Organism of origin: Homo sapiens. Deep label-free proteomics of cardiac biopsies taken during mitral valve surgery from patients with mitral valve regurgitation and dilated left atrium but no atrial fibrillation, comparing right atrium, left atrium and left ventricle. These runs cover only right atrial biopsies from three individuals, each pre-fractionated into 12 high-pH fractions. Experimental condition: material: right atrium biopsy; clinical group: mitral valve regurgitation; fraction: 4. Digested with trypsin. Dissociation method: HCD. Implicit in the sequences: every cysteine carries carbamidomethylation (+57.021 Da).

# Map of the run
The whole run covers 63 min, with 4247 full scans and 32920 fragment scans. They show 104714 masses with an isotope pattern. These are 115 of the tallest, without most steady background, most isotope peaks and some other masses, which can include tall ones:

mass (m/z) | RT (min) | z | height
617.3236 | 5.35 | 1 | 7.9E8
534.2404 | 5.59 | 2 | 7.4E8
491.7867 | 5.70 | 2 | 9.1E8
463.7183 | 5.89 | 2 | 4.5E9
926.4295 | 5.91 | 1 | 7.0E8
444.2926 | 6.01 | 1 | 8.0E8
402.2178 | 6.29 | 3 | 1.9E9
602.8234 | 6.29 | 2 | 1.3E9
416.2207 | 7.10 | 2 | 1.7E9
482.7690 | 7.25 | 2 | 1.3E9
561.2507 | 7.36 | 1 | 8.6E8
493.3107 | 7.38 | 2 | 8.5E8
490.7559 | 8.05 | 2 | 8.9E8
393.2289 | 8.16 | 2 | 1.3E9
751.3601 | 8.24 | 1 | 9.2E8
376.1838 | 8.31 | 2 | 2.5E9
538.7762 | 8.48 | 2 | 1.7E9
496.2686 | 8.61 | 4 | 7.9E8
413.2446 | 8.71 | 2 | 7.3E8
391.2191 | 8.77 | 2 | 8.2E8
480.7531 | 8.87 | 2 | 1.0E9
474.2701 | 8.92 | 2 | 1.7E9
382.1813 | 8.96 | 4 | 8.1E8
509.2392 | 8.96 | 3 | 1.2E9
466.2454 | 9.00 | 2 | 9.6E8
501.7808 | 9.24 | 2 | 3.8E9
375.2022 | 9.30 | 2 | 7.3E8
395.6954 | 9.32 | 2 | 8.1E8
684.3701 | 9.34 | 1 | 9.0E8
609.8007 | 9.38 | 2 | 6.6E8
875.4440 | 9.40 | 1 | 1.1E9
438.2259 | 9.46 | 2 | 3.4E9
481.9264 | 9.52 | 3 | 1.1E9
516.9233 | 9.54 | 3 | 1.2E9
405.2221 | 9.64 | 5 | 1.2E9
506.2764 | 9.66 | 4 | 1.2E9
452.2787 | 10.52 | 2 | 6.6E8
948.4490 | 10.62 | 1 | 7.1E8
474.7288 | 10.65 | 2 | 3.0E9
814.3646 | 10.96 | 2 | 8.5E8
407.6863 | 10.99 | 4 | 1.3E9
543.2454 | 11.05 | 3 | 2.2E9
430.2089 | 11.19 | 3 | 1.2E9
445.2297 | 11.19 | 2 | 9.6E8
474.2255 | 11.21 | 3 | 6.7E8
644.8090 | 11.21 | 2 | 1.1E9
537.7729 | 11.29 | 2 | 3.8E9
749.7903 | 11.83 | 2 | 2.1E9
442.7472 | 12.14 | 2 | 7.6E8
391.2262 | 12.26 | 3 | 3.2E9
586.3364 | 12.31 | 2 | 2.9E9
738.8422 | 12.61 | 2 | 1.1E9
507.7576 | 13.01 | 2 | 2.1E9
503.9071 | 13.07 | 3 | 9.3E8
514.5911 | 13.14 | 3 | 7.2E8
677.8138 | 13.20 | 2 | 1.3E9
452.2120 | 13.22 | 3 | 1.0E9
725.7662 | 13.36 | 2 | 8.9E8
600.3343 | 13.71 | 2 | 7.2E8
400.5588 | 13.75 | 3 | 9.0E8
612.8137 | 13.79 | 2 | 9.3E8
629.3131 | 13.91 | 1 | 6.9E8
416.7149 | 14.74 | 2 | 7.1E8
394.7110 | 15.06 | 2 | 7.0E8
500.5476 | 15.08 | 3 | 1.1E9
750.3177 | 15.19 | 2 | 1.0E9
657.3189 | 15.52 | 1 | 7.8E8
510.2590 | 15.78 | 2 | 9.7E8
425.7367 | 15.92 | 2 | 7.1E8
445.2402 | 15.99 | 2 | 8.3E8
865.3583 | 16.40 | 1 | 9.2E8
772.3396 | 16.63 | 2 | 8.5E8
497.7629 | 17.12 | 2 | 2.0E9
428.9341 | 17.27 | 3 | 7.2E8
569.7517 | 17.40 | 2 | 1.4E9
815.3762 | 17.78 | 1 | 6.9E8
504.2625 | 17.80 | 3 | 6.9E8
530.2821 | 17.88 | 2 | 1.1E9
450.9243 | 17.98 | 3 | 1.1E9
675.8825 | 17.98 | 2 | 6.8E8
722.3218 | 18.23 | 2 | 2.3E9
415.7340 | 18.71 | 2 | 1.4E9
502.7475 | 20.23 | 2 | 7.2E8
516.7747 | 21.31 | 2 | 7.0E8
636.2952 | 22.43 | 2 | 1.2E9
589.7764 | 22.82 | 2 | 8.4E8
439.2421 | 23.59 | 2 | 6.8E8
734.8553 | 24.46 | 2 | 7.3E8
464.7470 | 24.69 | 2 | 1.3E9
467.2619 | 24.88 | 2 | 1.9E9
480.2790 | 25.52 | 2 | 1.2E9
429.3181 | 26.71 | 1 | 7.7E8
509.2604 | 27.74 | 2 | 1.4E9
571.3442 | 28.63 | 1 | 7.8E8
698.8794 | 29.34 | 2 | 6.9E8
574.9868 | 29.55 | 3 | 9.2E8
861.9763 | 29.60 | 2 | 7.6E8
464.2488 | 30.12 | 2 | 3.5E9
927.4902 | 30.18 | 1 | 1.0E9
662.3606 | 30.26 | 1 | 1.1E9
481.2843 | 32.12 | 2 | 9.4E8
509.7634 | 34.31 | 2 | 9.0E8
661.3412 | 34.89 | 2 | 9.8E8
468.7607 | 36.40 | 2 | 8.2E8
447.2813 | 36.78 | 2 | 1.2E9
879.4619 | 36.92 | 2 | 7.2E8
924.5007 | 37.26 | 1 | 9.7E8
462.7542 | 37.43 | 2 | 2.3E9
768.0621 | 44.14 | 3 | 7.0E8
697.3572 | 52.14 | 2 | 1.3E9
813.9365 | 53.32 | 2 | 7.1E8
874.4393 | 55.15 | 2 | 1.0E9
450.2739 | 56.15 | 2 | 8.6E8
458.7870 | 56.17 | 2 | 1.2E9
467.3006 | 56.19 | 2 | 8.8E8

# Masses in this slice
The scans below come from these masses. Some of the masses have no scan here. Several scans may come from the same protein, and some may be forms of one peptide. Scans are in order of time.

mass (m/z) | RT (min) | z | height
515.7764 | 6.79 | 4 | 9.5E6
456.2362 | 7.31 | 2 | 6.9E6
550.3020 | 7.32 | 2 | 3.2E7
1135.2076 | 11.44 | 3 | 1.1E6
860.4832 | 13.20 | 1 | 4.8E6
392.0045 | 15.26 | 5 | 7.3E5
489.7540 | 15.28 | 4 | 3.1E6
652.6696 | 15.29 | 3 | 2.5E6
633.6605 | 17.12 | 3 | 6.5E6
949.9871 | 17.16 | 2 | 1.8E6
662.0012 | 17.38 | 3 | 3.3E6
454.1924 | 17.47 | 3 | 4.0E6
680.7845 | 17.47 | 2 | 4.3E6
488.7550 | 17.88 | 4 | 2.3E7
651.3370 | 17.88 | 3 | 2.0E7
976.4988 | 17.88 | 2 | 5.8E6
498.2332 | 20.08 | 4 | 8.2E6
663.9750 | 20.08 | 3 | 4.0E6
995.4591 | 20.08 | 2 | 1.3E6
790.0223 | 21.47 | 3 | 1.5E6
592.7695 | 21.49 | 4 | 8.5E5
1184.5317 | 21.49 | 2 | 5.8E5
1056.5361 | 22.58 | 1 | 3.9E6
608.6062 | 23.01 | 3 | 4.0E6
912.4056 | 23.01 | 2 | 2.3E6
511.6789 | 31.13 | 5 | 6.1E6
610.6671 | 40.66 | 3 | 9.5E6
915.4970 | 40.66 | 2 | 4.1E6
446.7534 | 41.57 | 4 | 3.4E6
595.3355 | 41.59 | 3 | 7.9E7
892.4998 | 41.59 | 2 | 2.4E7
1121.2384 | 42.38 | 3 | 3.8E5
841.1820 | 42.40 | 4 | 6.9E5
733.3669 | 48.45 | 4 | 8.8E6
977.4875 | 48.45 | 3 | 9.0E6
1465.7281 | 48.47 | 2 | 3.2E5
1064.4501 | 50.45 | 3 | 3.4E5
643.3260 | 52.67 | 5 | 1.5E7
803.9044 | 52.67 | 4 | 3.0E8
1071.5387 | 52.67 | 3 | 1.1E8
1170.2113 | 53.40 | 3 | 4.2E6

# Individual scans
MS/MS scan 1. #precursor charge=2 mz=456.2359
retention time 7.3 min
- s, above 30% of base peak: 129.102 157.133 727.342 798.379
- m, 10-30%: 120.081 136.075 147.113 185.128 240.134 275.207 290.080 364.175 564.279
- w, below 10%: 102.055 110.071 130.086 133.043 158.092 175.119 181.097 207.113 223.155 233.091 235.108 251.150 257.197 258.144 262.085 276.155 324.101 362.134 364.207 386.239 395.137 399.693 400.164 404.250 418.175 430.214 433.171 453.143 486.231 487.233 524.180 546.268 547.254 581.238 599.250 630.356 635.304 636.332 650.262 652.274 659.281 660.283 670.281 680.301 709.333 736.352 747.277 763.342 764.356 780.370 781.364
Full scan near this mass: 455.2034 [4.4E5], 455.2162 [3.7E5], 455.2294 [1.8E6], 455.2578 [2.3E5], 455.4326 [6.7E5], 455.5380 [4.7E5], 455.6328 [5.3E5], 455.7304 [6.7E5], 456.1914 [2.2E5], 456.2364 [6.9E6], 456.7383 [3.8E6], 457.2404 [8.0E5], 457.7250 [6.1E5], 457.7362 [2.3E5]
Top hit: IAYCEKK [0.99]
Protein: Selenoprotein P (SELENOP, P49908)
Identified fragments:
E immonium	102.055
y1-H2O	129.102
y1-NH3	130.086
C(cam) immonium	133.043
Y immonium	136.075
y1	147.113
a2	157.133
b2	185.128
internal AY-CO	207.113
internal AY	235.108
internal EK-H2O	240.134
y2-H2O	257.197
internal EK	258.144
internal CE-CO	262.085
y2	275.207
internal CE	290.080
internal YC	324.101
y5++	364.175
y3-H2O	386.239
internal AYC	395.137
y6++	399.693
internal CEK-H2O	400.164
y3	404.250
internal CEK	418.175
internal YCE	453.143
internal AYCE	524.180
y4-H2O	546.268
y4-NH3	547.254
y4	564.279
internal YCEK	581.238
y5-H2O	709.333
y5	727.342
y6-H2O	780.370
y6	798.379

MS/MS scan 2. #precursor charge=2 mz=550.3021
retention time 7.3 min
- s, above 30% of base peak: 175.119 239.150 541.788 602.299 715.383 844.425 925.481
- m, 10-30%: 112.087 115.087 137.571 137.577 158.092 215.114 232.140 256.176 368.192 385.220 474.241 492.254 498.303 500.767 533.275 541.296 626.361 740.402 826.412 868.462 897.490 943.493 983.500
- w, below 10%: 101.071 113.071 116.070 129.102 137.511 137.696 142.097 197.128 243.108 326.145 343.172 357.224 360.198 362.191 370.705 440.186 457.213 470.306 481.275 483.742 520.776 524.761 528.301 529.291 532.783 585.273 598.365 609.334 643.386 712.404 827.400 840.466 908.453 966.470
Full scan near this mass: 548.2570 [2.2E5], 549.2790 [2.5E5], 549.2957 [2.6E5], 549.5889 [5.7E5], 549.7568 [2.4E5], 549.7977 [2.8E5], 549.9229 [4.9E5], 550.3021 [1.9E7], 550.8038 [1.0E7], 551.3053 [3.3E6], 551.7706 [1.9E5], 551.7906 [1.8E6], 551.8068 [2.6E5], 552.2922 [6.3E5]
Top hit: VRELQNQGR [0.99]
Protein: Aminomethyltransferase, mitochondrial (AMT, P48728)
Identified fragments:
Q immonium	101.071
R-NH3 immonium	112.087
y1-NH3	158.092
y1	175.119
y2-NH3	215.114
y2	232.140
b2-NH3	239.150
internal QN	243.108
b2	256.176
y3-NH3	343.172
a3	357.224
y3	360.198
b6-NH3++	362.191
b3-NH3	368.192
b6++	370.705
b3	385.220
y4-NH3	457.213
a4	470.306
y4	474.241
b4-NH3	481.275
y8-NH3++	492.254
b4	498.303
y8++	500.767
precursor-H2O++	541.296
precursor-NH3++	541.788
y5-NH3	585.273
a5	598.365
y5	602.299
b5-NH3	609.334
b5	626.361
a6	712.404
y6	715.383
b6	740.402
y7-H2O	826.412
y7-NH3	827.400
a7	840.466
y7	844.425
b7	868.462
a8	897.490
b8-NH3	908.453
b8	925.481
y8-NH3	983.500

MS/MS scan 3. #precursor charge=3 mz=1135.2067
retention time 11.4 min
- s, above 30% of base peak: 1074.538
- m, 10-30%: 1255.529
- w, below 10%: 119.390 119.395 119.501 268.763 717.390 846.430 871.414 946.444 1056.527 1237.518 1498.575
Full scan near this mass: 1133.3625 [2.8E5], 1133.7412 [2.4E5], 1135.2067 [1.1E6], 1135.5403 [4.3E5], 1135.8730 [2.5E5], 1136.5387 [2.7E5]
Top hit: not identified

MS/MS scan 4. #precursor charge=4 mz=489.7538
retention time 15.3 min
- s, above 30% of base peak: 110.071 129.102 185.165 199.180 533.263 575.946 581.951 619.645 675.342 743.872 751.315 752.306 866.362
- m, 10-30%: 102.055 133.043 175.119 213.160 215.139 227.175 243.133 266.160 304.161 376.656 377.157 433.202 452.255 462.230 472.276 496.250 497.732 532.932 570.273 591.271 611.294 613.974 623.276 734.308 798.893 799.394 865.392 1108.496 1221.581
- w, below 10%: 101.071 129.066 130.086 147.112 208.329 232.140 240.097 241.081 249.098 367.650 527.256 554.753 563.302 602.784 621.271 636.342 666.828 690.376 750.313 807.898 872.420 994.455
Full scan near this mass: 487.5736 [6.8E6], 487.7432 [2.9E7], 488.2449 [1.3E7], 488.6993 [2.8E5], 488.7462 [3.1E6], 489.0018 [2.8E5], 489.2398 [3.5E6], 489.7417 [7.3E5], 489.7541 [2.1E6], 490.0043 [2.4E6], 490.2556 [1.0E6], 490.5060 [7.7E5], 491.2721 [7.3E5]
Top hit: VLEQHKLNKDQW[Trp->Kynurenin]EER [0.90]
Protein: Moesin (MSN, P26038)
Identified fragments:
Q immonium	101.071
E immonium	102.055
H immonium	110.071
y1	175.119
a2	185.165
b2	213.160
internal LE-CO	215.139
internal LE	243.133
internal HK	266.160
y2	304.161
y3	433.202
y11+++	496.250
y7++	497.732
y8++	554.753
y13+++	581.951
y9-NH3++	602.784
y9++	611.294
y14+++	619.645
y4	623.276
y10-NH3++	666.828
y10++	675.342
y5-NH3	734.308
y11++	743.872
y12-H2O++	798.893
y12-NH3++	799.394
y12++	807.898
y6	866.362
y13++	872.420
y7	994.455
y8	1108.496
y9	1221.581

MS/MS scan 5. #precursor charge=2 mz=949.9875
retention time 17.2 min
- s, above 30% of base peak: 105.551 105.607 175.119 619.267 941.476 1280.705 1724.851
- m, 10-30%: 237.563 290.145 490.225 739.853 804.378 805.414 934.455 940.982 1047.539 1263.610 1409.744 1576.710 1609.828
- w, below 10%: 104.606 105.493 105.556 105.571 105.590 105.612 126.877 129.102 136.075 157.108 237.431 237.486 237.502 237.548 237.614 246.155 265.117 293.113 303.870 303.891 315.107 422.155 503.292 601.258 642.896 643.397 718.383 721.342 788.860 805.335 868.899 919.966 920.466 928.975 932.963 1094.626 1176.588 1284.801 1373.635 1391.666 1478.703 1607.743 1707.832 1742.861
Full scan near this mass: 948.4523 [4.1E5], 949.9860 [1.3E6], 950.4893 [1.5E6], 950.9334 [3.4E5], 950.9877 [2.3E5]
Top hit: RKIQALQQQADEAEDR [0.90]
Protein: Tropomyosin alpha-4 chain (TPM4, P67936)
Identified fragments:
y1-H2O	157.108
y1	175.119
y2	290.145
y4	490.225
y5-H2O	601.258
y5	619.267
y7	805.335
b14++	805.414
precursor-H2O++	940.982
precursor-NH3++	941.476
b11	1280.705
y12	1373.635
b12	1409.744
b14	1609.828
b15-NH3	1707.832
b15	1724.851
y15	1742.861
Likely also present: YEESQSELESSQKEAR (2+), giving y2 246.155, b2 293.113, b3 422.155, y4 503.292, y6 718.383, y8 934.455, y9 1047.539, y10 1176.588, y11 1263.610, y12 1391.666, y13 1478.703, y14 1607.743

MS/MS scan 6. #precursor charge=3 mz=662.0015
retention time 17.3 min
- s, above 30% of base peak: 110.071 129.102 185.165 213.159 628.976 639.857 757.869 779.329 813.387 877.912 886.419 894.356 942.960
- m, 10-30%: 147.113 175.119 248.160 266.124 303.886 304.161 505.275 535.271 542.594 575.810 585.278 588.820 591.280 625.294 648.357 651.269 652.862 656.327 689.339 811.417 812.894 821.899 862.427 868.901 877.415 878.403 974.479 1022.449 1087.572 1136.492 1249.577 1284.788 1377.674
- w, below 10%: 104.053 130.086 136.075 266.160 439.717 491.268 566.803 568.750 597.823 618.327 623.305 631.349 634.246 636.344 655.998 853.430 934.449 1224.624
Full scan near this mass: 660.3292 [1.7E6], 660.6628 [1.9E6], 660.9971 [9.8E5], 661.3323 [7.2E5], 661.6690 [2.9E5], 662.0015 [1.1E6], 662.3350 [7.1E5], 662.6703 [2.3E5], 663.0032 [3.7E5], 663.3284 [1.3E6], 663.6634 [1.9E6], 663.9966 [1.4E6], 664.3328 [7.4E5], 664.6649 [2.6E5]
Compared with scan 4, the neutral mass is about 28.00 Da heavier. The peaks in common include scan 4's b2, y1 and y2. Moved by the same mass, divided by the ion's charge: that scan's y4 to 651.269, y6 to 894.356, y7 to 1022.449, y8 to 1136.492, y8++ to 568.750.
Top hit: VLEQHKLNKDQW[Dioxidation]EER [0.90]
Protein: Moesin (MSN, P26038)
Identified fragments:
H immonium	110.071
y1	175.119
a2	185.165
b2	213.159
internal QH	266.124
internal HK	266.160
y2	304.161
y8++	568.750
y13+++	591.280
y9++	625.294
y14+++	628.976
y4-NH3	634.246
y4	651.269
precursor-H2O+++	655.998
precursor-NH3+++	656.327
y10++	689.339
y11++	757.869
y5	779.329
y12-H2O++	812.894
y12-NH3++	813.387
y12++	821.899
y13-H2O++	877.415
y13-NH3++	877.912
y13++	886.419
y6	894.356
y14-NH3++	934.449
y14++	942.960
y7	1022.449
y8	1136.492
y9	1249.577
y10	1377.674

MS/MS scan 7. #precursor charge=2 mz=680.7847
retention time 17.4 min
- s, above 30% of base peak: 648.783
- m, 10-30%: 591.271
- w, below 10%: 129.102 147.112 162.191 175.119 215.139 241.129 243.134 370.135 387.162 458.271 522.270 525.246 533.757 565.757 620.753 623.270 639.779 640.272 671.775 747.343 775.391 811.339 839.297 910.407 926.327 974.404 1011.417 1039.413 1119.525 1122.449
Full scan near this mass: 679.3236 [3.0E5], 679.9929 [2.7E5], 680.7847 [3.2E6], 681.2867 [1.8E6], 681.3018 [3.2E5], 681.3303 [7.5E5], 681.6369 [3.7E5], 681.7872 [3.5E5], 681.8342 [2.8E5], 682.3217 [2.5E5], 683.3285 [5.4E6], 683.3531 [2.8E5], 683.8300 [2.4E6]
Top hit: DDRYCESIM[Oxidation]R [0.99]
Protein: Angiogenin (ANG, P03950)
Identified fragments:
y1	175.119
b3-NH3	370.135
b3	387.162
y4-CH4SO	458.271
y4	522.270
y8-CH4SO++	533.757
y8++	565.757
y9-CH4SO++	591.271
y9++	623.270
precursor-CH4SO++	648.783
precursor-H2O++	671.775
y6-CH4SO	747.343
y6	811.339
b6	839.297
y7-CH4SO	910.407
b7	926.327
y7	974.404
a8	1011.417
b8	1039.413
b9-CH4SO	1122.449

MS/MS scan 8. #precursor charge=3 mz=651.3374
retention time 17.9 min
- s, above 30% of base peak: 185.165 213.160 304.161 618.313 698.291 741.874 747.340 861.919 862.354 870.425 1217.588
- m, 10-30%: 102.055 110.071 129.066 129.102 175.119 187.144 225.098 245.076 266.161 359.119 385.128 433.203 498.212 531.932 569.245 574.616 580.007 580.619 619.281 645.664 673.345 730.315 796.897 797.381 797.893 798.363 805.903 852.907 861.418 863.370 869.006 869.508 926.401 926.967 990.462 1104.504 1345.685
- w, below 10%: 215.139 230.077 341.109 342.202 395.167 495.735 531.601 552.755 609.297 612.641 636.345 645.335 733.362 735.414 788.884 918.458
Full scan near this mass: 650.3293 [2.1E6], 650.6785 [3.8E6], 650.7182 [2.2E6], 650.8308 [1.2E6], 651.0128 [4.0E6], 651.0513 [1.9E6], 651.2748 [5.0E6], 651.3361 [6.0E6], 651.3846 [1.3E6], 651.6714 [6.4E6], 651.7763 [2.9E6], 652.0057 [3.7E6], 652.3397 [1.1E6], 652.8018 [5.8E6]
Compared with scan 4, this peptide measures about 4.00 Da lighter. The peaks in common include that scan's b2, y1, y2 and y3. Moved by the same mass, divided by the ion's charge: scan 4's y4 to 619.281, y7 to 990.462, y7++ to 495.735, y8 to 1104.504, y8++ to 552.755.
Top hit: VLEQHKLNKDQWEER [0.99]
Protein: Moesin (MSN, P26038)
Identified fragments:
E immonium	102.055
H immonium	110.071
y1	175.119
a2	185.165
b2	213.160
internal HK	266.161
y2	304.161
b3	342.202
internal EQH	395.167
y3	433.203
y7++	495.735
y8++	552.755
y13+++	580.619
y9++	609.297
y14+++	618.313
y4	619.281
precursor-H2O+++	645.335
precursor-NH3+++	645.664
y10++	673.345
y5-NH3	730.315
y11-NH3++	733.362
b6	735.414
y11++	741.874
y5	747.340
y12-H2O++	796.897
y12++	805.903
y13-H2O++	861.418
y13-NH3++	861.919
y13++	870.425
y14-NH3++	918.458
y14++	926.967
y7	990.462
y8	1104.504
y9	1217.588
y10	1345.685

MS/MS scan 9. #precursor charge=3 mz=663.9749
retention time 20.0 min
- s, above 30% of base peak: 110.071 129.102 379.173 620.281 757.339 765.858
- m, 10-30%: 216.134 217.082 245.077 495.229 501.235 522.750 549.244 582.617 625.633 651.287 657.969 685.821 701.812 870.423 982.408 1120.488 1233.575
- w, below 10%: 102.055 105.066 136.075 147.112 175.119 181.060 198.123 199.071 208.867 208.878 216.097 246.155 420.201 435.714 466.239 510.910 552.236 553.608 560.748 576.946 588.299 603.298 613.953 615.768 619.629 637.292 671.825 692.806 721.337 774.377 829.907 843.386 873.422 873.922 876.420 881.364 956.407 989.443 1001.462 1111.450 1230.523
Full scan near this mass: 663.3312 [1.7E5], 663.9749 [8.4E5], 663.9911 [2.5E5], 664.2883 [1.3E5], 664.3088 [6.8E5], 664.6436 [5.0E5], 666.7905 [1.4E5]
Top hit: DESKKTANDMIHAENMR [0.99]
Protein: Moesin (MSN, P26038)
Identified fragments:
E immonium	102.055
H immonium	110.071
y1	175.119
internal SK-H2O	198.123
internal SK	216.134
a2	217.082
b2	245.077
y6++	379.173
y3	420.201
y7++	435.714
b9++	495.229
y8++	501.235
y4	549.244
b10-NH3++	552.236
y14+++	553.608
b10++	560.748
y15+++	582.617
b5	588.299
y10++	615.768
y5	620.281
y16+++	625.633
y11++	651.287
precursor-H2O+++	657.969
b12++	685.821
y12-H2O++	692.806
y12++	701.812
b13++	721.337
y6	757.339
y13++	765.858
y14++	829.907
y7	870.423
y15++	873.422
y15++ iso1	873.922
b9	989.443
y8	1001.462
b10	1120.488
y10	1230.523
b11	1233.575

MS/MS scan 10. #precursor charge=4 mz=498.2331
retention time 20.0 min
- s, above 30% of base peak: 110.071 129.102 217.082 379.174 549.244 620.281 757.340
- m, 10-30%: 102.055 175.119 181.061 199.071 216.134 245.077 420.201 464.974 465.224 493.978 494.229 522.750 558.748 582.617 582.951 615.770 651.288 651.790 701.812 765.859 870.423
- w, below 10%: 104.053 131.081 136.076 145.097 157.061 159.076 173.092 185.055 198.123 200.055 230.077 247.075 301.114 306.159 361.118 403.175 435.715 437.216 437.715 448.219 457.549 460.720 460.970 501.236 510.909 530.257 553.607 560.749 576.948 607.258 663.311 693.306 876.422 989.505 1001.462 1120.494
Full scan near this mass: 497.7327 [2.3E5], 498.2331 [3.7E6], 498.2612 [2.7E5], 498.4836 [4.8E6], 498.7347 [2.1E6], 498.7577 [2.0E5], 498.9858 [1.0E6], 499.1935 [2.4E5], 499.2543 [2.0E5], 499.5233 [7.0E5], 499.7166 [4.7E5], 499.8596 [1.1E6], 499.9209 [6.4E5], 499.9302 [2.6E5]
Same neutral mass as scan 9, in a different charge state and at about the same time. Shared peaks include scan 9's y8, y8++, y10++, y11++, y12++, y13++, y14+++ and y15+++.
Top hit: DESKKTANDMIHAENMR [0.99]
Protein: Moesin (MSN, P26038)
Identified fragments:
E immonium	102.055
M immonium	104.053
H immonium	110.071
internal TA-CO	145.097
internal TA	173.092
y1	175.119
internal SK-H2O	198.123
internal SK	216.134
a2	217.082
internal ND	230.077
b2	245.077
internal DM	247.075
internal AND	301.114
y2	306.159
internal NDM	361.118
y6++	379.174
y3-NH3	403.175
y3	420.201
y7++	435.715
y15++++	437.216
b8++	437.715
b12+++	457.549
precursor-NH3++++	493.978
precursor-NH3++++ iso1	494.229
y8++	501.236
y13+++	510.909
y4	549.244
y14+++	553.607
y9++	558.748
b10++	560.749
y15+++	582.617
y15+++ iso1	582.951
y10-NH3++	607.258
y10++	615.770
y5	620.281
y11++	651.288
y11++ iso1	651.790
y12++	701.812
y6	757.340
y13++	765.859
y7	870.423
y8	1001.462
b10	1120.494

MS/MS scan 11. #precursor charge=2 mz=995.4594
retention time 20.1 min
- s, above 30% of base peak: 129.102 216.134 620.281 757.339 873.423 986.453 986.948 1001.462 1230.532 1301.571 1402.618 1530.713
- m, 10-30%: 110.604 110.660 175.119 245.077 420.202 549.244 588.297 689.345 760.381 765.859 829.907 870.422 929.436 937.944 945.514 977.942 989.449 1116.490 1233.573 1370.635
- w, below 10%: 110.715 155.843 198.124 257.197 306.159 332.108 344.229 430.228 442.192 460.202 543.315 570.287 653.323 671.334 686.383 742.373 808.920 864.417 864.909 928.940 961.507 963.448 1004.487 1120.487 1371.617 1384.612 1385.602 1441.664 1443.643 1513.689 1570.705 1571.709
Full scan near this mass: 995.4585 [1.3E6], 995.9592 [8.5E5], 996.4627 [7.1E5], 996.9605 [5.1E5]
Same neutral mass as scan 10, in a different charge state and at about the same time. The peaks in common include scan 10's y2, y3, y4, y5, y6, y7, y8 and y13++.
Top hit: DESKKTANDMIHAENMR [0.99]
Protein: Moesin (MSN, P26038)
Identified fragments:
y1	175.119
internal SK-H2O	198.124
internal SK	216.134
b2	245.077
internal KK	257.197
y2	306.159
b3	332.108
internal SKK	344.229
y3	420.202
b4-H2O	442.192
b4	460.202
y4	549.244
b5-H2O	570.287
b5	588.297
y5	620.281
b6-H2O	671.334
b6	689.345
b7-H2O	742.373
y6	757.339
b7	760.381
y13++	765.859
y14++	829.907
y15-H2O++	864.417
y15-NH3++	864.909
y7	870.422
y15++	873.423
y16-H2O++	928.940
y16-NH3++	929.436
y16++	937.944
precursor-H2O++	986.453
precursor-NH3++	986.948
b9	989.449
y8	1001.462
y9	1116.490
b10	1120.487
y10	1230.532
b11	1233.573
y11	1301.571
b12	1370.635
y12-H2O	1384.612
y12-NH3	1385.602
y12	1402.618
b13	1441.664
y13-NH3	1513.689
y13	1530.713
b14	1570.705
b14 iso1	1571.709

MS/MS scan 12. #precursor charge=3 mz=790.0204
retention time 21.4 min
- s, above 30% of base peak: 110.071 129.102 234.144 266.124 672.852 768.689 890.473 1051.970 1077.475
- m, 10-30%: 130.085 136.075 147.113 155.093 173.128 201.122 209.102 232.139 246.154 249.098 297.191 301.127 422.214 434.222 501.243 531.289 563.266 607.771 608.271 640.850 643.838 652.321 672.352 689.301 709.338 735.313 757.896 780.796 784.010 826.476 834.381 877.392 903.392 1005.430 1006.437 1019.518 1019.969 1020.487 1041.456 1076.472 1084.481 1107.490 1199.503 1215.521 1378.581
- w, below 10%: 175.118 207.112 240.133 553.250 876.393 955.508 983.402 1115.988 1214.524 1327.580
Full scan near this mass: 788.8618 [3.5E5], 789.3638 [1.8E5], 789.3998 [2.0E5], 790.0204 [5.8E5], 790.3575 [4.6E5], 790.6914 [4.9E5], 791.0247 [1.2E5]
Top hit: HQGVMVGM[Oxidation]GQKDSYVGDEAQ[Deamidated]SK [0.98]
Protein: Actin, alpha skeletal muscle (ACTA1, P68133) (or a close relative)
Identified fragments:
H immonium	110.071
y1-H2O	129.102
y1-NH3	130.085
Y immonium	136.075
y1	147.113
y4-NH3++	209.102
y2	234.144
b2-NH3	249.098
b2	266.124
b4	422.214
y4	434.222
b5	553.250
y5	563.266
b6	652.321
b7	709.338
y7	735.313
precursor-CH4SO+++	768.689
precursor-H2O+++	784.010
y8	834.381
b17++	903.392
y20-CH4SO++	1019.969
b10	1041.456
y20++	1051.970
y10	1084.481
y21-NH3++	1107.490
y21++	1115.988
y11	1199.503
y12	1327.580

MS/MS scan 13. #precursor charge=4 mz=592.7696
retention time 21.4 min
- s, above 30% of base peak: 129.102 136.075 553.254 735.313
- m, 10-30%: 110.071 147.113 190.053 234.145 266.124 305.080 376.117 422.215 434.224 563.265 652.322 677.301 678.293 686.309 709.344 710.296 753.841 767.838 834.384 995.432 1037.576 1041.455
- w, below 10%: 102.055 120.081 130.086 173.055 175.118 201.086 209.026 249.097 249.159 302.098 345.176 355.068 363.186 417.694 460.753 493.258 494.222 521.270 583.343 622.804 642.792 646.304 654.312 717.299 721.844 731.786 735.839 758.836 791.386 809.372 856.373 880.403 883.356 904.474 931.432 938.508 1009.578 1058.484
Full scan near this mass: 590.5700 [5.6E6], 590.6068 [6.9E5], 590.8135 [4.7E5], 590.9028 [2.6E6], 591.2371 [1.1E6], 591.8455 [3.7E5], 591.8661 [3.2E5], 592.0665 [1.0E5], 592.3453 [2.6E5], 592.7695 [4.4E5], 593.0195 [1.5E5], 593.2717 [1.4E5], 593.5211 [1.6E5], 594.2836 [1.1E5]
The same neutral mass as scan 12, at another charge and at about the same time. The peaks in common include that scan's b7, b10, y1, y2, y4, y5, y7 and y8.
Top hit: HQGVMVGM[Oxidation]GQKDSYVGDEAQ[Deamidated]SK [0.99]
Protein: Actin, alpha skeletal muscle (ACTA1, P68133) (or a close relative)
Identified fragments:
E immonium	102.055
H immonium	110.071
y1-H2O	129.102
y1-NH3	130.086
Y immonium	136.075
y1	147.113
internal GD	173.055
internal EA	201.086
y2	234.145
b2-NH3	249.097
b2	266.124
internal GDE	302.098
y3-H2O	345.176
y3	363.186
y8++	417.694
b4	422.215
y4	434.224
internal KDSY	494.222
b5	553.254
y5	563.265
b12++	642.792
b6	652.322
b13-H2O++	677.301
y6	678.293
b13++	686.309
b7	709.344
y7-H2O	717.299
y7	735.313
b14-H2O++	758.836
b14++	767.838
y8	834.384
b8	856.373
b10	1041.455

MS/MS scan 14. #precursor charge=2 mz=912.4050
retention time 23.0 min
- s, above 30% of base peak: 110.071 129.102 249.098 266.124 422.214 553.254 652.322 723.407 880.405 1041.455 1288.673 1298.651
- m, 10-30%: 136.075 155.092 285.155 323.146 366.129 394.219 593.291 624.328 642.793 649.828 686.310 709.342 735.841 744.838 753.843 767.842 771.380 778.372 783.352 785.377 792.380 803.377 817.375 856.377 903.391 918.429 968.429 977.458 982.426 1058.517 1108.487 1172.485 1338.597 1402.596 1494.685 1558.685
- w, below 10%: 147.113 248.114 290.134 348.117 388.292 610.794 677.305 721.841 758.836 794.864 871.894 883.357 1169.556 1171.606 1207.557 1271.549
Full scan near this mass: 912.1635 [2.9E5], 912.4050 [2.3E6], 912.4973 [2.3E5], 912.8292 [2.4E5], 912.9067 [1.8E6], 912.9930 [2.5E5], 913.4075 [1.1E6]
Relative to scan 12, the neutral mass is about 544.24 Da lighter. The peaks in common include that scan's b2, b4, b5, b6, b7 and b10. Shifted by that mass: scan 12's y8 to 290.134 (y3 here), y12 to 783.352 (y7 here).
Top hit: HQGVMVGM[Oxidation]GQKDSYVGD [0.99]
Protein: Actin, alpha skeletal muscle (ACTA1, P68133) (or a close relative)
Identified fragments:
H immonium	110.071
Y immonium	136.075
b2-H2O	248.114
b2-NH3	249.098
b2	266.124
internal QGV	285.155
y3	290.134
b3	323.146
internal DSY-H2O	348.117
internal DSY	366.129
a4	394.219
b4	422.214
b5	553.254
a6	624.328
b12++	642.793
b6	652.322
b13-H2O++	677.305
b13++	686.310
b7	709.342
b14-H2O++	758.836
b14++	767.842
y7	783.352
b8-CH4SO	792.380
b15++	817.375
b8	856.377
precursor-CH4SO++	880.405
precursor-H2O++	903.391
y9	968.429
b10-CH4SO	977.458
b10	1041.455
y11-CH4SO	1108.487
b11	1169.556
y11	1172.485
y12-CH4SO	1207.557
y12	1271.549
y13-CH4SO	1338.597
y13	1402.596
y15-CH4SO	1494.685
y15	1558.685

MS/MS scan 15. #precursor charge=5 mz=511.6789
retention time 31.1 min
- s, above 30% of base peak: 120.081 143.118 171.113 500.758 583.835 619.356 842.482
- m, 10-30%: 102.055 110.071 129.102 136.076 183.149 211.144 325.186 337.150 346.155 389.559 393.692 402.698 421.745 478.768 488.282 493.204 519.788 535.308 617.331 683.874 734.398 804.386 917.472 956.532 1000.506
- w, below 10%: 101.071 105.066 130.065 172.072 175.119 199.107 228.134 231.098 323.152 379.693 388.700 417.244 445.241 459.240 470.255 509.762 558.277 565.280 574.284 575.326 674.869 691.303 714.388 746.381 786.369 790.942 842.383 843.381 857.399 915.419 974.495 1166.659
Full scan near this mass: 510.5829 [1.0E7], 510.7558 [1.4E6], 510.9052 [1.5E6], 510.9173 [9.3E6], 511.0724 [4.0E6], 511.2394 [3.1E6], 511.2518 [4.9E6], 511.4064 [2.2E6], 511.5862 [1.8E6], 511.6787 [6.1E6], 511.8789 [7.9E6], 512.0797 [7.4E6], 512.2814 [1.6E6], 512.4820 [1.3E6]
Top hit: VAPEEHPTLLTEAPLNPKANREK [0.90]
Protein: Actin, alpha skeletal muscle (ACTA1, P68133) (or a close relative)
Identified fragments:
E immonium	102.055
H immonium	110.071
y1-H2O	129.102
a2	143.118
b2	171.113
internal PL-CO	183.149
internal PT	199.107
internal PL	211.144
internal LN	228.134
internal TE	231.098
b6-H2O++	323.152
internal PLN	325.186
y10+++	389.559
y7++	421.745
y8-NH3++	470.255
y8++	478.768
internal PEEH	493.204
y9++	535.308
y10-NH3++	575.326
y10++	583.835
y5	617.331
y11++	619.356
y12-H2O++	674.869
y12++	683.874
internal PEEHPT	691.303
y13++	734.398
y14++	790.942
y7	842.482
y8	956.532
b9	974.495
y10	1166.659

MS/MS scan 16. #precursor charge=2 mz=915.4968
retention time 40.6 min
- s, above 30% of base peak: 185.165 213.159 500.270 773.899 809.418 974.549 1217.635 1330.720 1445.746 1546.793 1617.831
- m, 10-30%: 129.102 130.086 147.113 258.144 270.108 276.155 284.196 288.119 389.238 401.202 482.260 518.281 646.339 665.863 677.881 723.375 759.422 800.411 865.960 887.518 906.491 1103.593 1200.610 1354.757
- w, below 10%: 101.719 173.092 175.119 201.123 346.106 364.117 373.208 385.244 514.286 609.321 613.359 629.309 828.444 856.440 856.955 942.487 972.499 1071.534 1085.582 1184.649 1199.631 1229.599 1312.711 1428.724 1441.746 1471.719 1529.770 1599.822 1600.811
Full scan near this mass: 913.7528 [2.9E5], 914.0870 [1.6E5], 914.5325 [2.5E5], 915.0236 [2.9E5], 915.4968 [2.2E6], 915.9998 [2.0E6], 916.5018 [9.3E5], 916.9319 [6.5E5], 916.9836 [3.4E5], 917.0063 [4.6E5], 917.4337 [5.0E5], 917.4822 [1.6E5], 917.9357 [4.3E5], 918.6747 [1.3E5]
Top hit: VIATDINESKLQELEK [0.99]
Protein: Dehydrogenase/reductase SDR family member 6 (BDH2, Q9BUT1)
Identified fragments:
y1-H2O	129.102
y1-NH3	130.086
y1	147.113
internal AT	173.092
a2	185.165
b2	213.159
y2-H2O	258.144
internal ATD-H2O	270.108
y2	276.155
b3	284.196
internal ATD	288.119
b4	385.244
y3	389.238
internal IATD	401.202
b5-H2O	482.260
b5	500.270
y4	518.281
y10++	609.321
b6	613.359
y5-NH3	629.309
y5	646.339
y11++	665.863
y12++	723.375
y6	759.422
y13++	773.899
y14-H2O++	800.411
y14++	809.418
a8	828.444
b8	856.440
y15-H2O++	856.955
y15++	865.960
y7	887.518
precursor-H2O++	906.491
y8	974.549
y9-H2O	1085.582
y9	1103.593
b11	1184.649
y10-H2O	1199.631
y10-NH3	1200.610
y10	1217.635
b12	1312.711
y11	1330.720
y12-NH3	1428.724
b13	1441.746
y12	1445.746
y13-NH3	1529.770
y13	1546.793
y14-H2O	1599.822
y14-NH3	1600.811
y14	1617.831

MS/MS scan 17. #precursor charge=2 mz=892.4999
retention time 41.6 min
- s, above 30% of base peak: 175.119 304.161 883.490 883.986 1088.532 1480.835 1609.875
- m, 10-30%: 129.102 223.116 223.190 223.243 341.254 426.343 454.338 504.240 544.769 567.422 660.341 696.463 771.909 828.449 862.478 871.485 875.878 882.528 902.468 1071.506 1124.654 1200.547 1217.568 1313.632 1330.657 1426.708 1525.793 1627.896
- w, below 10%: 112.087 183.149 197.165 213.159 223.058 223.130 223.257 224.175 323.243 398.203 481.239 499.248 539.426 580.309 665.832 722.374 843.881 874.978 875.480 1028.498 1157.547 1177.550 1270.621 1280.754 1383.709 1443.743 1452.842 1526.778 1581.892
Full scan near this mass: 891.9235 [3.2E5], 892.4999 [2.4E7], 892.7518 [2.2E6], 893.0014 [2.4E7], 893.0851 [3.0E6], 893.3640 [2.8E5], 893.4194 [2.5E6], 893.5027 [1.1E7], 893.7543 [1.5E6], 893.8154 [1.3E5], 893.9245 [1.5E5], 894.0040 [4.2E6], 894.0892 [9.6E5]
Top hit: KLVILEGELERAEER [0.99]
Protein: Tropomyosin alpha-4 chain (TPM4, P67936)
Identified fragments:
R-NH3 immonium	112.087
y1	175.119
internal LV	213.159
b2-H2O	224.175
y2	304.161
b3-H2O	323.243
b3	341.254
a4	426.343
b4	454.338
y4	504.240
a5	539.426
y9++	544.769
b5	567.422
y5	660.341
y11++	665.832
b6	696.463
y12++	722.374
y13++	771.909
y14++	828.449
b8	882.528
precursor-H2O++	883.490
precursor-NH3++	883.986
y7	902.468
y9-NH3	1071.506
y9	1088.532
b10	1124.654
y10-NH3	1200.547
y10	1217.568
b11	1280.754
y11-NH3	1313.632
y11	1330.657
y12-NH3	1426.708
y12	1443.743
a13	1452.842
b13	1480.835
y13-NH3	1525.793
a14	1581.892
b14	1609.875

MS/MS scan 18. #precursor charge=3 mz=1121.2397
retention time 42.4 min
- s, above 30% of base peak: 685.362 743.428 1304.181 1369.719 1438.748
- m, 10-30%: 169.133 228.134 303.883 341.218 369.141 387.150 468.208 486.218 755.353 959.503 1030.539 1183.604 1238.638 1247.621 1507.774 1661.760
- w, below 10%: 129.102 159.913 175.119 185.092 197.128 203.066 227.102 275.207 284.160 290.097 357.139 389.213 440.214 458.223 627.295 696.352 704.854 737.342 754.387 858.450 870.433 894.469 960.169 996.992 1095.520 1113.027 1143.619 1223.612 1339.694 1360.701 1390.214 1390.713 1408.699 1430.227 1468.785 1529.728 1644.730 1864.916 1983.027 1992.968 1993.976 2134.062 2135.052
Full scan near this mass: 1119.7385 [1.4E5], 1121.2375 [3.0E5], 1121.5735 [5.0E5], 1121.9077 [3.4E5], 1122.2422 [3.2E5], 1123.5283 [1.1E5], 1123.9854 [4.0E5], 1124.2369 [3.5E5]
Top hit: SDSPVPTAPTSGGPKPSTASAVPELATDPELEKK [0.90]
Protein: N(6)-adenosine-methyltransferase catalytic subunit METTL3 (METTL3, Q86U44)
Identified fragments:
y1-H2O	129.102
internal PV-CO	169.133
internal SP	185.092
internal PV	197.128
b2	203.066
internal PE	227.102
y2	275.207
internal SPV	284.160
b3	290.097
b4-H2O	369.141
b4	387.150
a5	458.223
b5-H2O	468.208
b5	486.218
internal PELATD	627.295
y12++	685.362
b8-H2O	737.342
y6	743.428
b8	755.353
y7	858.450
y8	959.503
b22++	996.992
y9	1030.539
y10	1143.619
y26++	1304.181
y27++	1339.694
y12	1369.719
y28++	1390.214
y28++ iso1	1390.713
y29-NH3++	1430.227
y29++	1438.748
y13	1468.785
y19	1983.027
b22	1992.968
b22 iso1	1993.976

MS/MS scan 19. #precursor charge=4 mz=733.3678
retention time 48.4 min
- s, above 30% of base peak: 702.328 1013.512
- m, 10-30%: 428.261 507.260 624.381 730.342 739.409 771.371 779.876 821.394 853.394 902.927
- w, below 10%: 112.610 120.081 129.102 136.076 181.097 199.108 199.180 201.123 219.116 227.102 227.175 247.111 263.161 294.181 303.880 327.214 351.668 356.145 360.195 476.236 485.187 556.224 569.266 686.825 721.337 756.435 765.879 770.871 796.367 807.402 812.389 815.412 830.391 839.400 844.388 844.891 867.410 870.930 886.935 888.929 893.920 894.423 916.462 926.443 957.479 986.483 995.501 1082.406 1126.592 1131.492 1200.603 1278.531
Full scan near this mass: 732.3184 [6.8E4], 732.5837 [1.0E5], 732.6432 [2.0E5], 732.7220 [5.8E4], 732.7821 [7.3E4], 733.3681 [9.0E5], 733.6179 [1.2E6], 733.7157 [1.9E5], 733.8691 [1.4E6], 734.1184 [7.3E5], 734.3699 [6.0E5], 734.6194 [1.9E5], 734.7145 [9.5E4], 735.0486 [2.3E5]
Top hit: RVATPVDW[Dioxidation]KDGDSVM[Oxidation]VLPTIPEEEAK [0.90]
Protein: Peroxiredoxin-6 (PRDX6, P30041)
Identified fragments:
b2-NH3++	120.081
y1-H2O	129.102
internal TP-H2O	181.097
internal TP	199.108
y2-NH3	201.123
internal VM[Oxidation]-CO	219.116
internal PE	227.102
internal VM[Oxidation]	247.111
b5++	263.161
b3	327.214
y6++	351.668
internal PEE	356.145
internal M[Oxidation]VL	360.195
b4	428.261
y4	476.236
internal PEEE	485.187
y9++	507.260
internal PEEEA	556.224
b15+++	569.266
b6	624.381
b12++	686.825
y6	702.328
b13-H2O++	721.337
b13++	730.342
b7	739.409
b14-H2O++	770.871
b14-H2O++ iso1	771.371
b14++	779.876
y7	815.412
b15-H2O++	844.388
b15-H2O++ iso1	844.891
b15++	853.394
b16-H2O++	893.920
b16-NH3++	894.423
b16++	902.927
y8	916.462
b8	957.479
y9-H2O	995.501
y9	1013.512
y10	1126.592
b10	1200.603

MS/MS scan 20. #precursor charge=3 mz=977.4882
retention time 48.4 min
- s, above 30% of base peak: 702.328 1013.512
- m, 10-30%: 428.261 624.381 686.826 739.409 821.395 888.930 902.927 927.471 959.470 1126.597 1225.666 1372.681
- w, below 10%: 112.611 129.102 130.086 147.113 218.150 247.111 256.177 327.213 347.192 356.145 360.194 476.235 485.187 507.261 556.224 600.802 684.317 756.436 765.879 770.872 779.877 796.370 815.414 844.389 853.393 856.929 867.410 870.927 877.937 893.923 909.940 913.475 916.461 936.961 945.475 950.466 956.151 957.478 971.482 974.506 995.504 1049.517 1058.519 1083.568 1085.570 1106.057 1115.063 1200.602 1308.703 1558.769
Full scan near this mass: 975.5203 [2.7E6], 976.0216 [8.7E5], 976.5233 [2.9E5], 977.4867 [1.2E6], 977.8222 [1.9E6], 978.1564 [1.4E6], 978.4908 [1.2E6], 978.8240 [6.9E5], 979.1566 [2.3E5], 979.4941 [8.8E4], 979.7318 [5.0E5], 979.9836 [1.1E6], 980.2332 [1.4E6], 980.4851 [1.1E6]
Same neutral mass as scan 19, in a different charge state and at about the same time. The peaks in common include that scan's b16++, y4, y6, y7, y8, y9, y9++ and y10.
Top hit: RVATPVDW[Dioxidation]KDGDSVM[Oxidation]VLPTIPEEEAK [0.90]
Protein: Peroxiredoxin-6 (PRDX6, P30041)
Identified fragments:
y1-H2O	129.102
y1-NH3	130.086
y1	147.113
y2	218.150
internal VM[Oxidation]	247.111
b2	256.177
b3	327.213
y3	347.192
internal PEE	356.145
internal M[Oxidation]VL	360.194
b4	428.261
y4	476.235
internal PEEE	485.187
y9++	507.261
internal PEEEA	556.224
b10++	600.802
b6	624.381
y6-H2O	684.317
b12++	686.826
y6	702.328
b7	739.409
b14-H2O++	770.872
b14++	779.877
y7	815.414
b15-H2O++	844.389
b15++	853.393
y16-H2O++	856.929
b16-H2O++	893.923
b16++	902.927
y8	916.461
b17-H2O++	950.466
precursor-CH4SO+++	956.151
b8	957.478
b17++	959.470
precursor-H2O+++	971.482
y9-H2O	995.504
y9	1013.512
b19-H2O++	1049.517
b19++	1058.519
b9	1085.570
b20-H2O++	1106.057
b20++	1115.063
y10	1126.597
b10	1200.602
y11	1225.666
y12-CH4SO	1308.703

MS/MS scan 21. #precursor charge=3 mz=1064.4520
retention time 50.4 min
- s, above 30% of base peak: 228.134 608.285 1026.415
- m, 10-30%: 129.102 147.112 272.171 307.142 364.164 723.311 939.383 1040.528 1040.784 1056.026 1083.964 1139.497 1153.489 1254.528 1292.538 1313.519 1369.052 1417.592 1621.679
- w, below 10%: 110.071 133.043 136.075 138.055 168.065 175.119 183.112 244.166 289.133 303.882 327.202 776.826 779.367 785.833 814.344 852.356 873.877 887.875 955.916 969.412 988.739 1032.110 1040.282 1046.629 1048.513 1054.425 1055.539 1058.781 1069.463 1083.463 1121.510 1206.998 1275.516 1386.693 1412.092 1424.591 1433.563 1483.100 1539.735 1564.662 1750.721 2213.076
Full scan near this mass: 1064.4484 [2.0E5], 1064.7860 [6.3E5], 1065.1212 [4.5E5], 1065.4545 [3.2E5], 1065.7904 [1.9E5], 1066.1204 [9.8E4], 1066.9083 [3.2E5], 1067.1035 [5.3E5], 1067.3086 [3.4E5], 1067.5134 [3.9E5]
Top hit: LNVEGEHCDVCKEGFYDLSSEDPFGCK [0.99]
Protein: Laminin subunit beta-1 (LAMB1, P07942)
Identified fragments:
H immonium	110.071
y1-H2O	129.102
C(cam) immonium	133.043
Y immonium	136.075
y1	147.112
b2	228.134
y2-H2O	289.133
y2	307.142
b3	327.202
y3	364.164
y5	608.285
y6	723.311
b13-H2O++	776.826
b7	779.367
b13++	785.833
b14++	814.344
y7	852.356
b15++	887.875
b16++	969.412
y25+++	988.739
y9	1026.415
b9	1054.425
precursor-NH3+++	1058.781
y18++	1069.463
b18++	1083.463
y10	1139.497
b10	1153.489
y20++	1206.998
y11	1254.528
y21++	1275.516
b22++	1292.538
b11	1313.519
y12	1417.592
b12-NH3	1424.591
y13	1564.662
y14	1621.679
y15	1750.721

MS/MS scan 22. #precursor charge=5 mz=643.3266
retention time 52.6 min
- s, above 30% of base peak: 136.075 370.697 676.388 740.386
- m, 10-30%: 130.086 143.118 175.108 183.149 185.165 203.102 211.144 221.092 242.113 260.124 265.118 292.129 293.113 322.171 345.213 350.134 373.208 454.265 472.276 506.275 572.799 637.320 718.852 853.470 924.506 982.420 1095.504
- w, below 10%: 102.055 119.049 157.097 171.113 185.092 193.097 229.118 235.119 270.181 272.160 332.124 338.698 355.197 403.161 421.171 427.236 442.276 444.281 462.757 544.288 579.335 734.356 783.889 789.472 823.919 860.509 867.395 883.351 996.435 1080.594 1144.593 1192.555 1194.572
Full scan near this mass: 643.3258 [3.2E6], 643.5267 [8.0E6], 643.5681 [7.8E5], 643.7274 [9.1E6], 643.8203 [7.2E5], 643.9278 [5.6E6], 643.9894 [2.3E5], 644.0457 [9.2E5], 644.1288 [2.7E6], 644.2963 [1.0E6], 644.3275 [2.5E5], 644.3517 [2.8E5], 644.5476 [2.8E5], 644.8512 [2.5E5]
Top hit: TTGIVLDSGDGVTHNVPIYEGYALPHAIM[Oxidation]R [0.99]
Protein: Actin, alpha skeletal muscle (ACTA1, P68133) (or a close relative)
Identified fragments:
E immonium	102.055
Y immonium	136.075
internal GI-CO	143.118
internal GV	157.097
internal GI	171.113
a2	175.108
internal PI-CO	183.149
b2-H2O	185.092
internal GY-CO	193.097
b2	203.102
internal PI	211.144
internal GY	221.092
internal LD	229.118
internal PH	235.119
b3-H2O	242.113
b3	260.124
internal YE-CO	265.118
internal GIV	270.181
internal TGI	272.160
internal GYA	292.129
internal YE	293.113
y5++	322.171
internal YEG-H2O	332.124
y6-CH4SO++	338.698
a4	345.213
internal YEG	350.134
b4-H2O	355.197
y6++	370.697
b4	373.208
internal EGYA	421.171
y7++	427.236
y4-CH4SO	442.276
a5	444.281
b5-H2O	454.265
y8++	462.757
b5	472.276
y4	506.275
y9++	544.288
y10++	572.799
y5-CH4SO	579.335
y11++	637.320
y6-CH4SO	676.388
y12++	718.852
b15++	734.356
y6	740.386
b16++	783.889
y7-CH4SO	789.472
y14++	823.919
y7	853.470
y8-CH4SO	860.509
y8	924.506
y10-CH4SO	1080.594
y10	1144.593

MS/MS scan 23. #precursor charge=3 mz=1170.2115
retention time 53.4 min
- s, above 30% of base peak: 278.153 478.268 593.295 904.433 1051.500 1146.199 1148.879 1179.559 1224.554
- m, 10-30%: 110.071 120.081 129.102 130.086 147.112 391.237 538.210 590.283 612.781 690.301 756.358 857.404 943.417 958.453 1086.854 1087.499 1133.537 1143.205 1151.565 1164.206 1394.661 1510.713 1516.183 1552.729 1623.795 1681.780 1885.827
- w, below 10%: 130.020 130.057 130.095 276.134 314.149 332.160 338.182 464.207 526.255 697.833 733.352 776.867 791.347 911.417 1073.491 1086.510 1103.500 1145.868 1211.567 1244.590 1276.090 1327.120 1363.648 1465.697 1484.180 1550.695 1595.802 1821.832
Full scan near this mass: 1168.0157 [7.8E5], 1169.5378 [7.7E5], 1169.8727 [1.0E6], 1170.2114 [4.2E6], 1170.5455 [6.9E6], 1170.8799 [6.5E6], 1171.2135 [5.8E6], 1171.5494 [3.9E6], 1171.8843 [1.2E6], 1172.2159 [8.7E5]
Top hit: FRCPETLFQPSFIGM[Oxidation]ESAGIHETTYN[Deamidated]SIMK [0.99]
Protein: Actin, alpha skeletal muscle (ACTA1, P68133) (or a close relative)
Identified fragments:
H immonium	110.071
F immonium	120.081
y1-H2O	129.102
y1-NH3	130.086
y1	147.112
internal FQ	276.134
y2	278.153
internal PSF-H2O	314.149
internal PSF	332.160
y3	391.237
b3	464.207
y4	478.268
b8++	526.255
b9++	590.283
y5	593.295
y10++	612.781
b5	690.301
y12++	697.833
y13++	733.352
y6	756.358
y14++	776.867
b6	791.347
y7	857.404
b7	904.433
y17-CH4SO++	911.417
y17++	943.417
y8	958.453
b8	1051.500
y19++	1073.491
y9	1087.499
precursor-CH4SO+++	1148.879
a9	1151.565
precursor-H2O+++	1164.206
b9	1179.559
b21++	1211.567
y10	1224.554
b22++	1276.090
b11	1363.648
y12	1394.661
y13	1465.697
b12	1510.713
b26++	1516.183
b27-H2O++	1550.695
y14	1552.729
a13	1595.802
b13	1623.795
y15	1681.780
y17-CH4SO	1821.832
y17	1885.827

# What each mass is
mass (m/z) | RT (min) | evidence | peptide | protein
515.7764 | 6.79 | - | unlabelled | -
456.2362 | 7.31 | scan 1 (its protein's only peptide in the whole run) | IAYCEKK | SELENOP (rests on one peptide)
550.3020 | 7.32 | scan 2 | VRELQNQGR | AMT
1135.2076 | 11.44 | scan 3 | unlabelled | -
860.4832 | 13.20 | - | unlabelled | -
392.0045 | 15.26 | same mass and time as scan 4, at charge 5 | VLEQHKLNKDQW[Trp->Kynurenin]EER | MSN
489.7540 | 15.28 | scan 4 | VLEQHKLNKDQW[Trp->Kynurenin]EER | MSN
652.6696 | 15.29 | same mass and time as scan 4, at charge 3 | VLEQHKLNKDQW[Trp->Kynurenin]EER | MSN
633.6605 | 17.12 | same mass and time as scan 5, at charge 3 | RKIQALQQQADEAEDR | TPM4
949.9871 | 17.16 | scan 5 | RKIQALQQQADEAEDR | TPM4
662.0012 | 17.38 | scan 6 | VLEQHKLNKDQW[Dioxidation]EER | MSN
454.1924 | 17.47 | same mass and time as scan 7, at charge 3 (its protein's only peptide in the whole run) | DDRYCESIM[Oxidation]R | ANG (rests on one peptide)
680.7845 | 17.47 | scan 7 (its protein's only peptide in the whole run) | DDRYCESIM[Oxidation]R | ANG (rests on one peptide)
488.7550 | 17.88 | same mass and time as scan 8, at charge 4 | VLEQHKLNKDQWEER | MSN
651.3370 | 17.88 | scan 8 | VLEQHKLNKDQWEER | MSN
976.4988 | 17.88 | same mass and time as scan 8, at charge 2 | VLEQHKLNKDQWEER | MSN
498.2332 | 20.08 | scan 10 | DESKKTANDMIHAENMR | MSN
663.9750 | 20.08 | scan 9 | DESKKTANDMIHAENMR | MSN
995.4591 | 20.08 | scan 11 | DESKKTANDMIHAENMR | MSN
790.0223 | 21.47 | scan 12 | HQGVMVGM[Oxidation]GQKDSYVGDEAQ[Deamidated]SK | ACTA1 (or a close relative)
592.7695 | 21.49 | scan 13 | HQGVMVGM[Oxidation]GQKDSYVGDEAQ[Deamidated]SK | ACTA1 (or a close relative)
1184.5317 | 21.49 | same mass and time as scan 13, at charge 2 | HQGVMVGM[Oxidation]GQKDSYVGDEAQ[Deamidated]SK | ACTA1 (or a close relative)
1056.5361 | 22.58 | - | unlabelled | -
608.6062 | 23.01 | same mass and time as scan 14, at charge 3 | HQGVMVGM[Oxidation]GQKDSYVGD | ACTA1 (or a close relative)
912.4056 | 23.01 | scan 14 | HQGVMVGM[Oxidation]GQKDSYVGD | ACTA1 (or a close relative)
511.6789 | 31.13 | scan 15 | VAPEEHPTLLTEAPLNPKANREK | ACTA1 (or a close relative)
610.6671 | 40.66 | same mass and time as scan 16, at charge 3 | VIATDINESKLQELEK | BDH2
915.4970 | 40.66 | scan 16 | VIATDINESKLQELEK | BDH2
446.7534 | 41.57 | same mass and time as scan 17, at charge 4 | KLVILEGELERAEER | TPM4
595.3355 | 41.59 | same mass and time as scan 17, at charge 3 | KLVILEGELERAEER | TPM4
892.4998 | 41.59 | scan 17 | KLVILEGELERAEER | TPM4
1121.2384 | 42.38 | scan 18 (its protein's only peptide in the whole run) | SDSPVPTAPTSGGPKPSTASAVPELATDPELEKK | METTL3 (rests on one peptide)
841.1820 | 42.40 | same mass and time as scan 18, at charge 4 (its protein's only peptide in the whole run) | SDSPVPTAPTSGGPKPSTASAVPELATDPELEKK | METTL3 (rests on one peptide)
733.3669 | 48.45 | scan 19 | RVATPVDW[Dioxidation]KDGDSVM[Oxidation]VLPTIPEEEAK | PRDX6
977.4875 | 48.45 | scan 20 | RVATPVDW[Dioxidation]KDGDSVM[Oxidation]VLPTIPEEEAK | PRDX6
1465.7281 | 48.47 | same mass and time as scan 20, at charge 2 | RVATPVDW[Dioxidation]KDGDSVM[Oxidation]VLPTIPEEEAK | PRDX6
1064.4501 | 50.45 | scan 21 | LNVEGEHCDVCKEGFYDLSSEDPFGCK | LAMB1
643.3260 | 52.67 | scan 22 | TTGIVLDSGDGVTHNVPIYEGYALPHAIM[Oxidation]R | ACTA1 (or a close relative)
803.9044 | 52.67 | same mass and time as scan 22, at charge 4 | TTGIVLDSGDGVTHNVPIYEGYALPHAIM[Oxidation]R | ACTA1 (or a close relative)
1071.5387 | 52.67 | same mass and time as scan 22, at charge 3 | TTGIVLDSGDGVTHNVPIYEGYALPHAIM[Oxidation]R | ACTA1 (or a close relative)
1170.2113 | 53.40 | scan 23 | FRCPETLFQPSFIGM[Oxidation]ESAGIHETTYN[Deamidated]SIMK | ACTA1 (or a close relative)

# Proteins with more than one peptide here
- Scans 4, 6, 8, 9, 10 and 11: 2 peptides of Moesin (MSN, P26038). These scans cover residues 157-171 and 534-550 of its 577 residues.
- Scans 5 and 17: 2 peptides of Tropomyosin alpha-4 chain (TPM4, P67936). These scans cover residues 12-27 and 132-146 of its 248 residues.
- Scans 12, 13, 14, 15, 22 and 23: 5 peptides of Actin, alpha skeletal muscle (ACTA1, P68133). These scans cover residues 42-63, 98-120, 150-179 and 257-286 of its 377 residues. Each could also come from a close relative.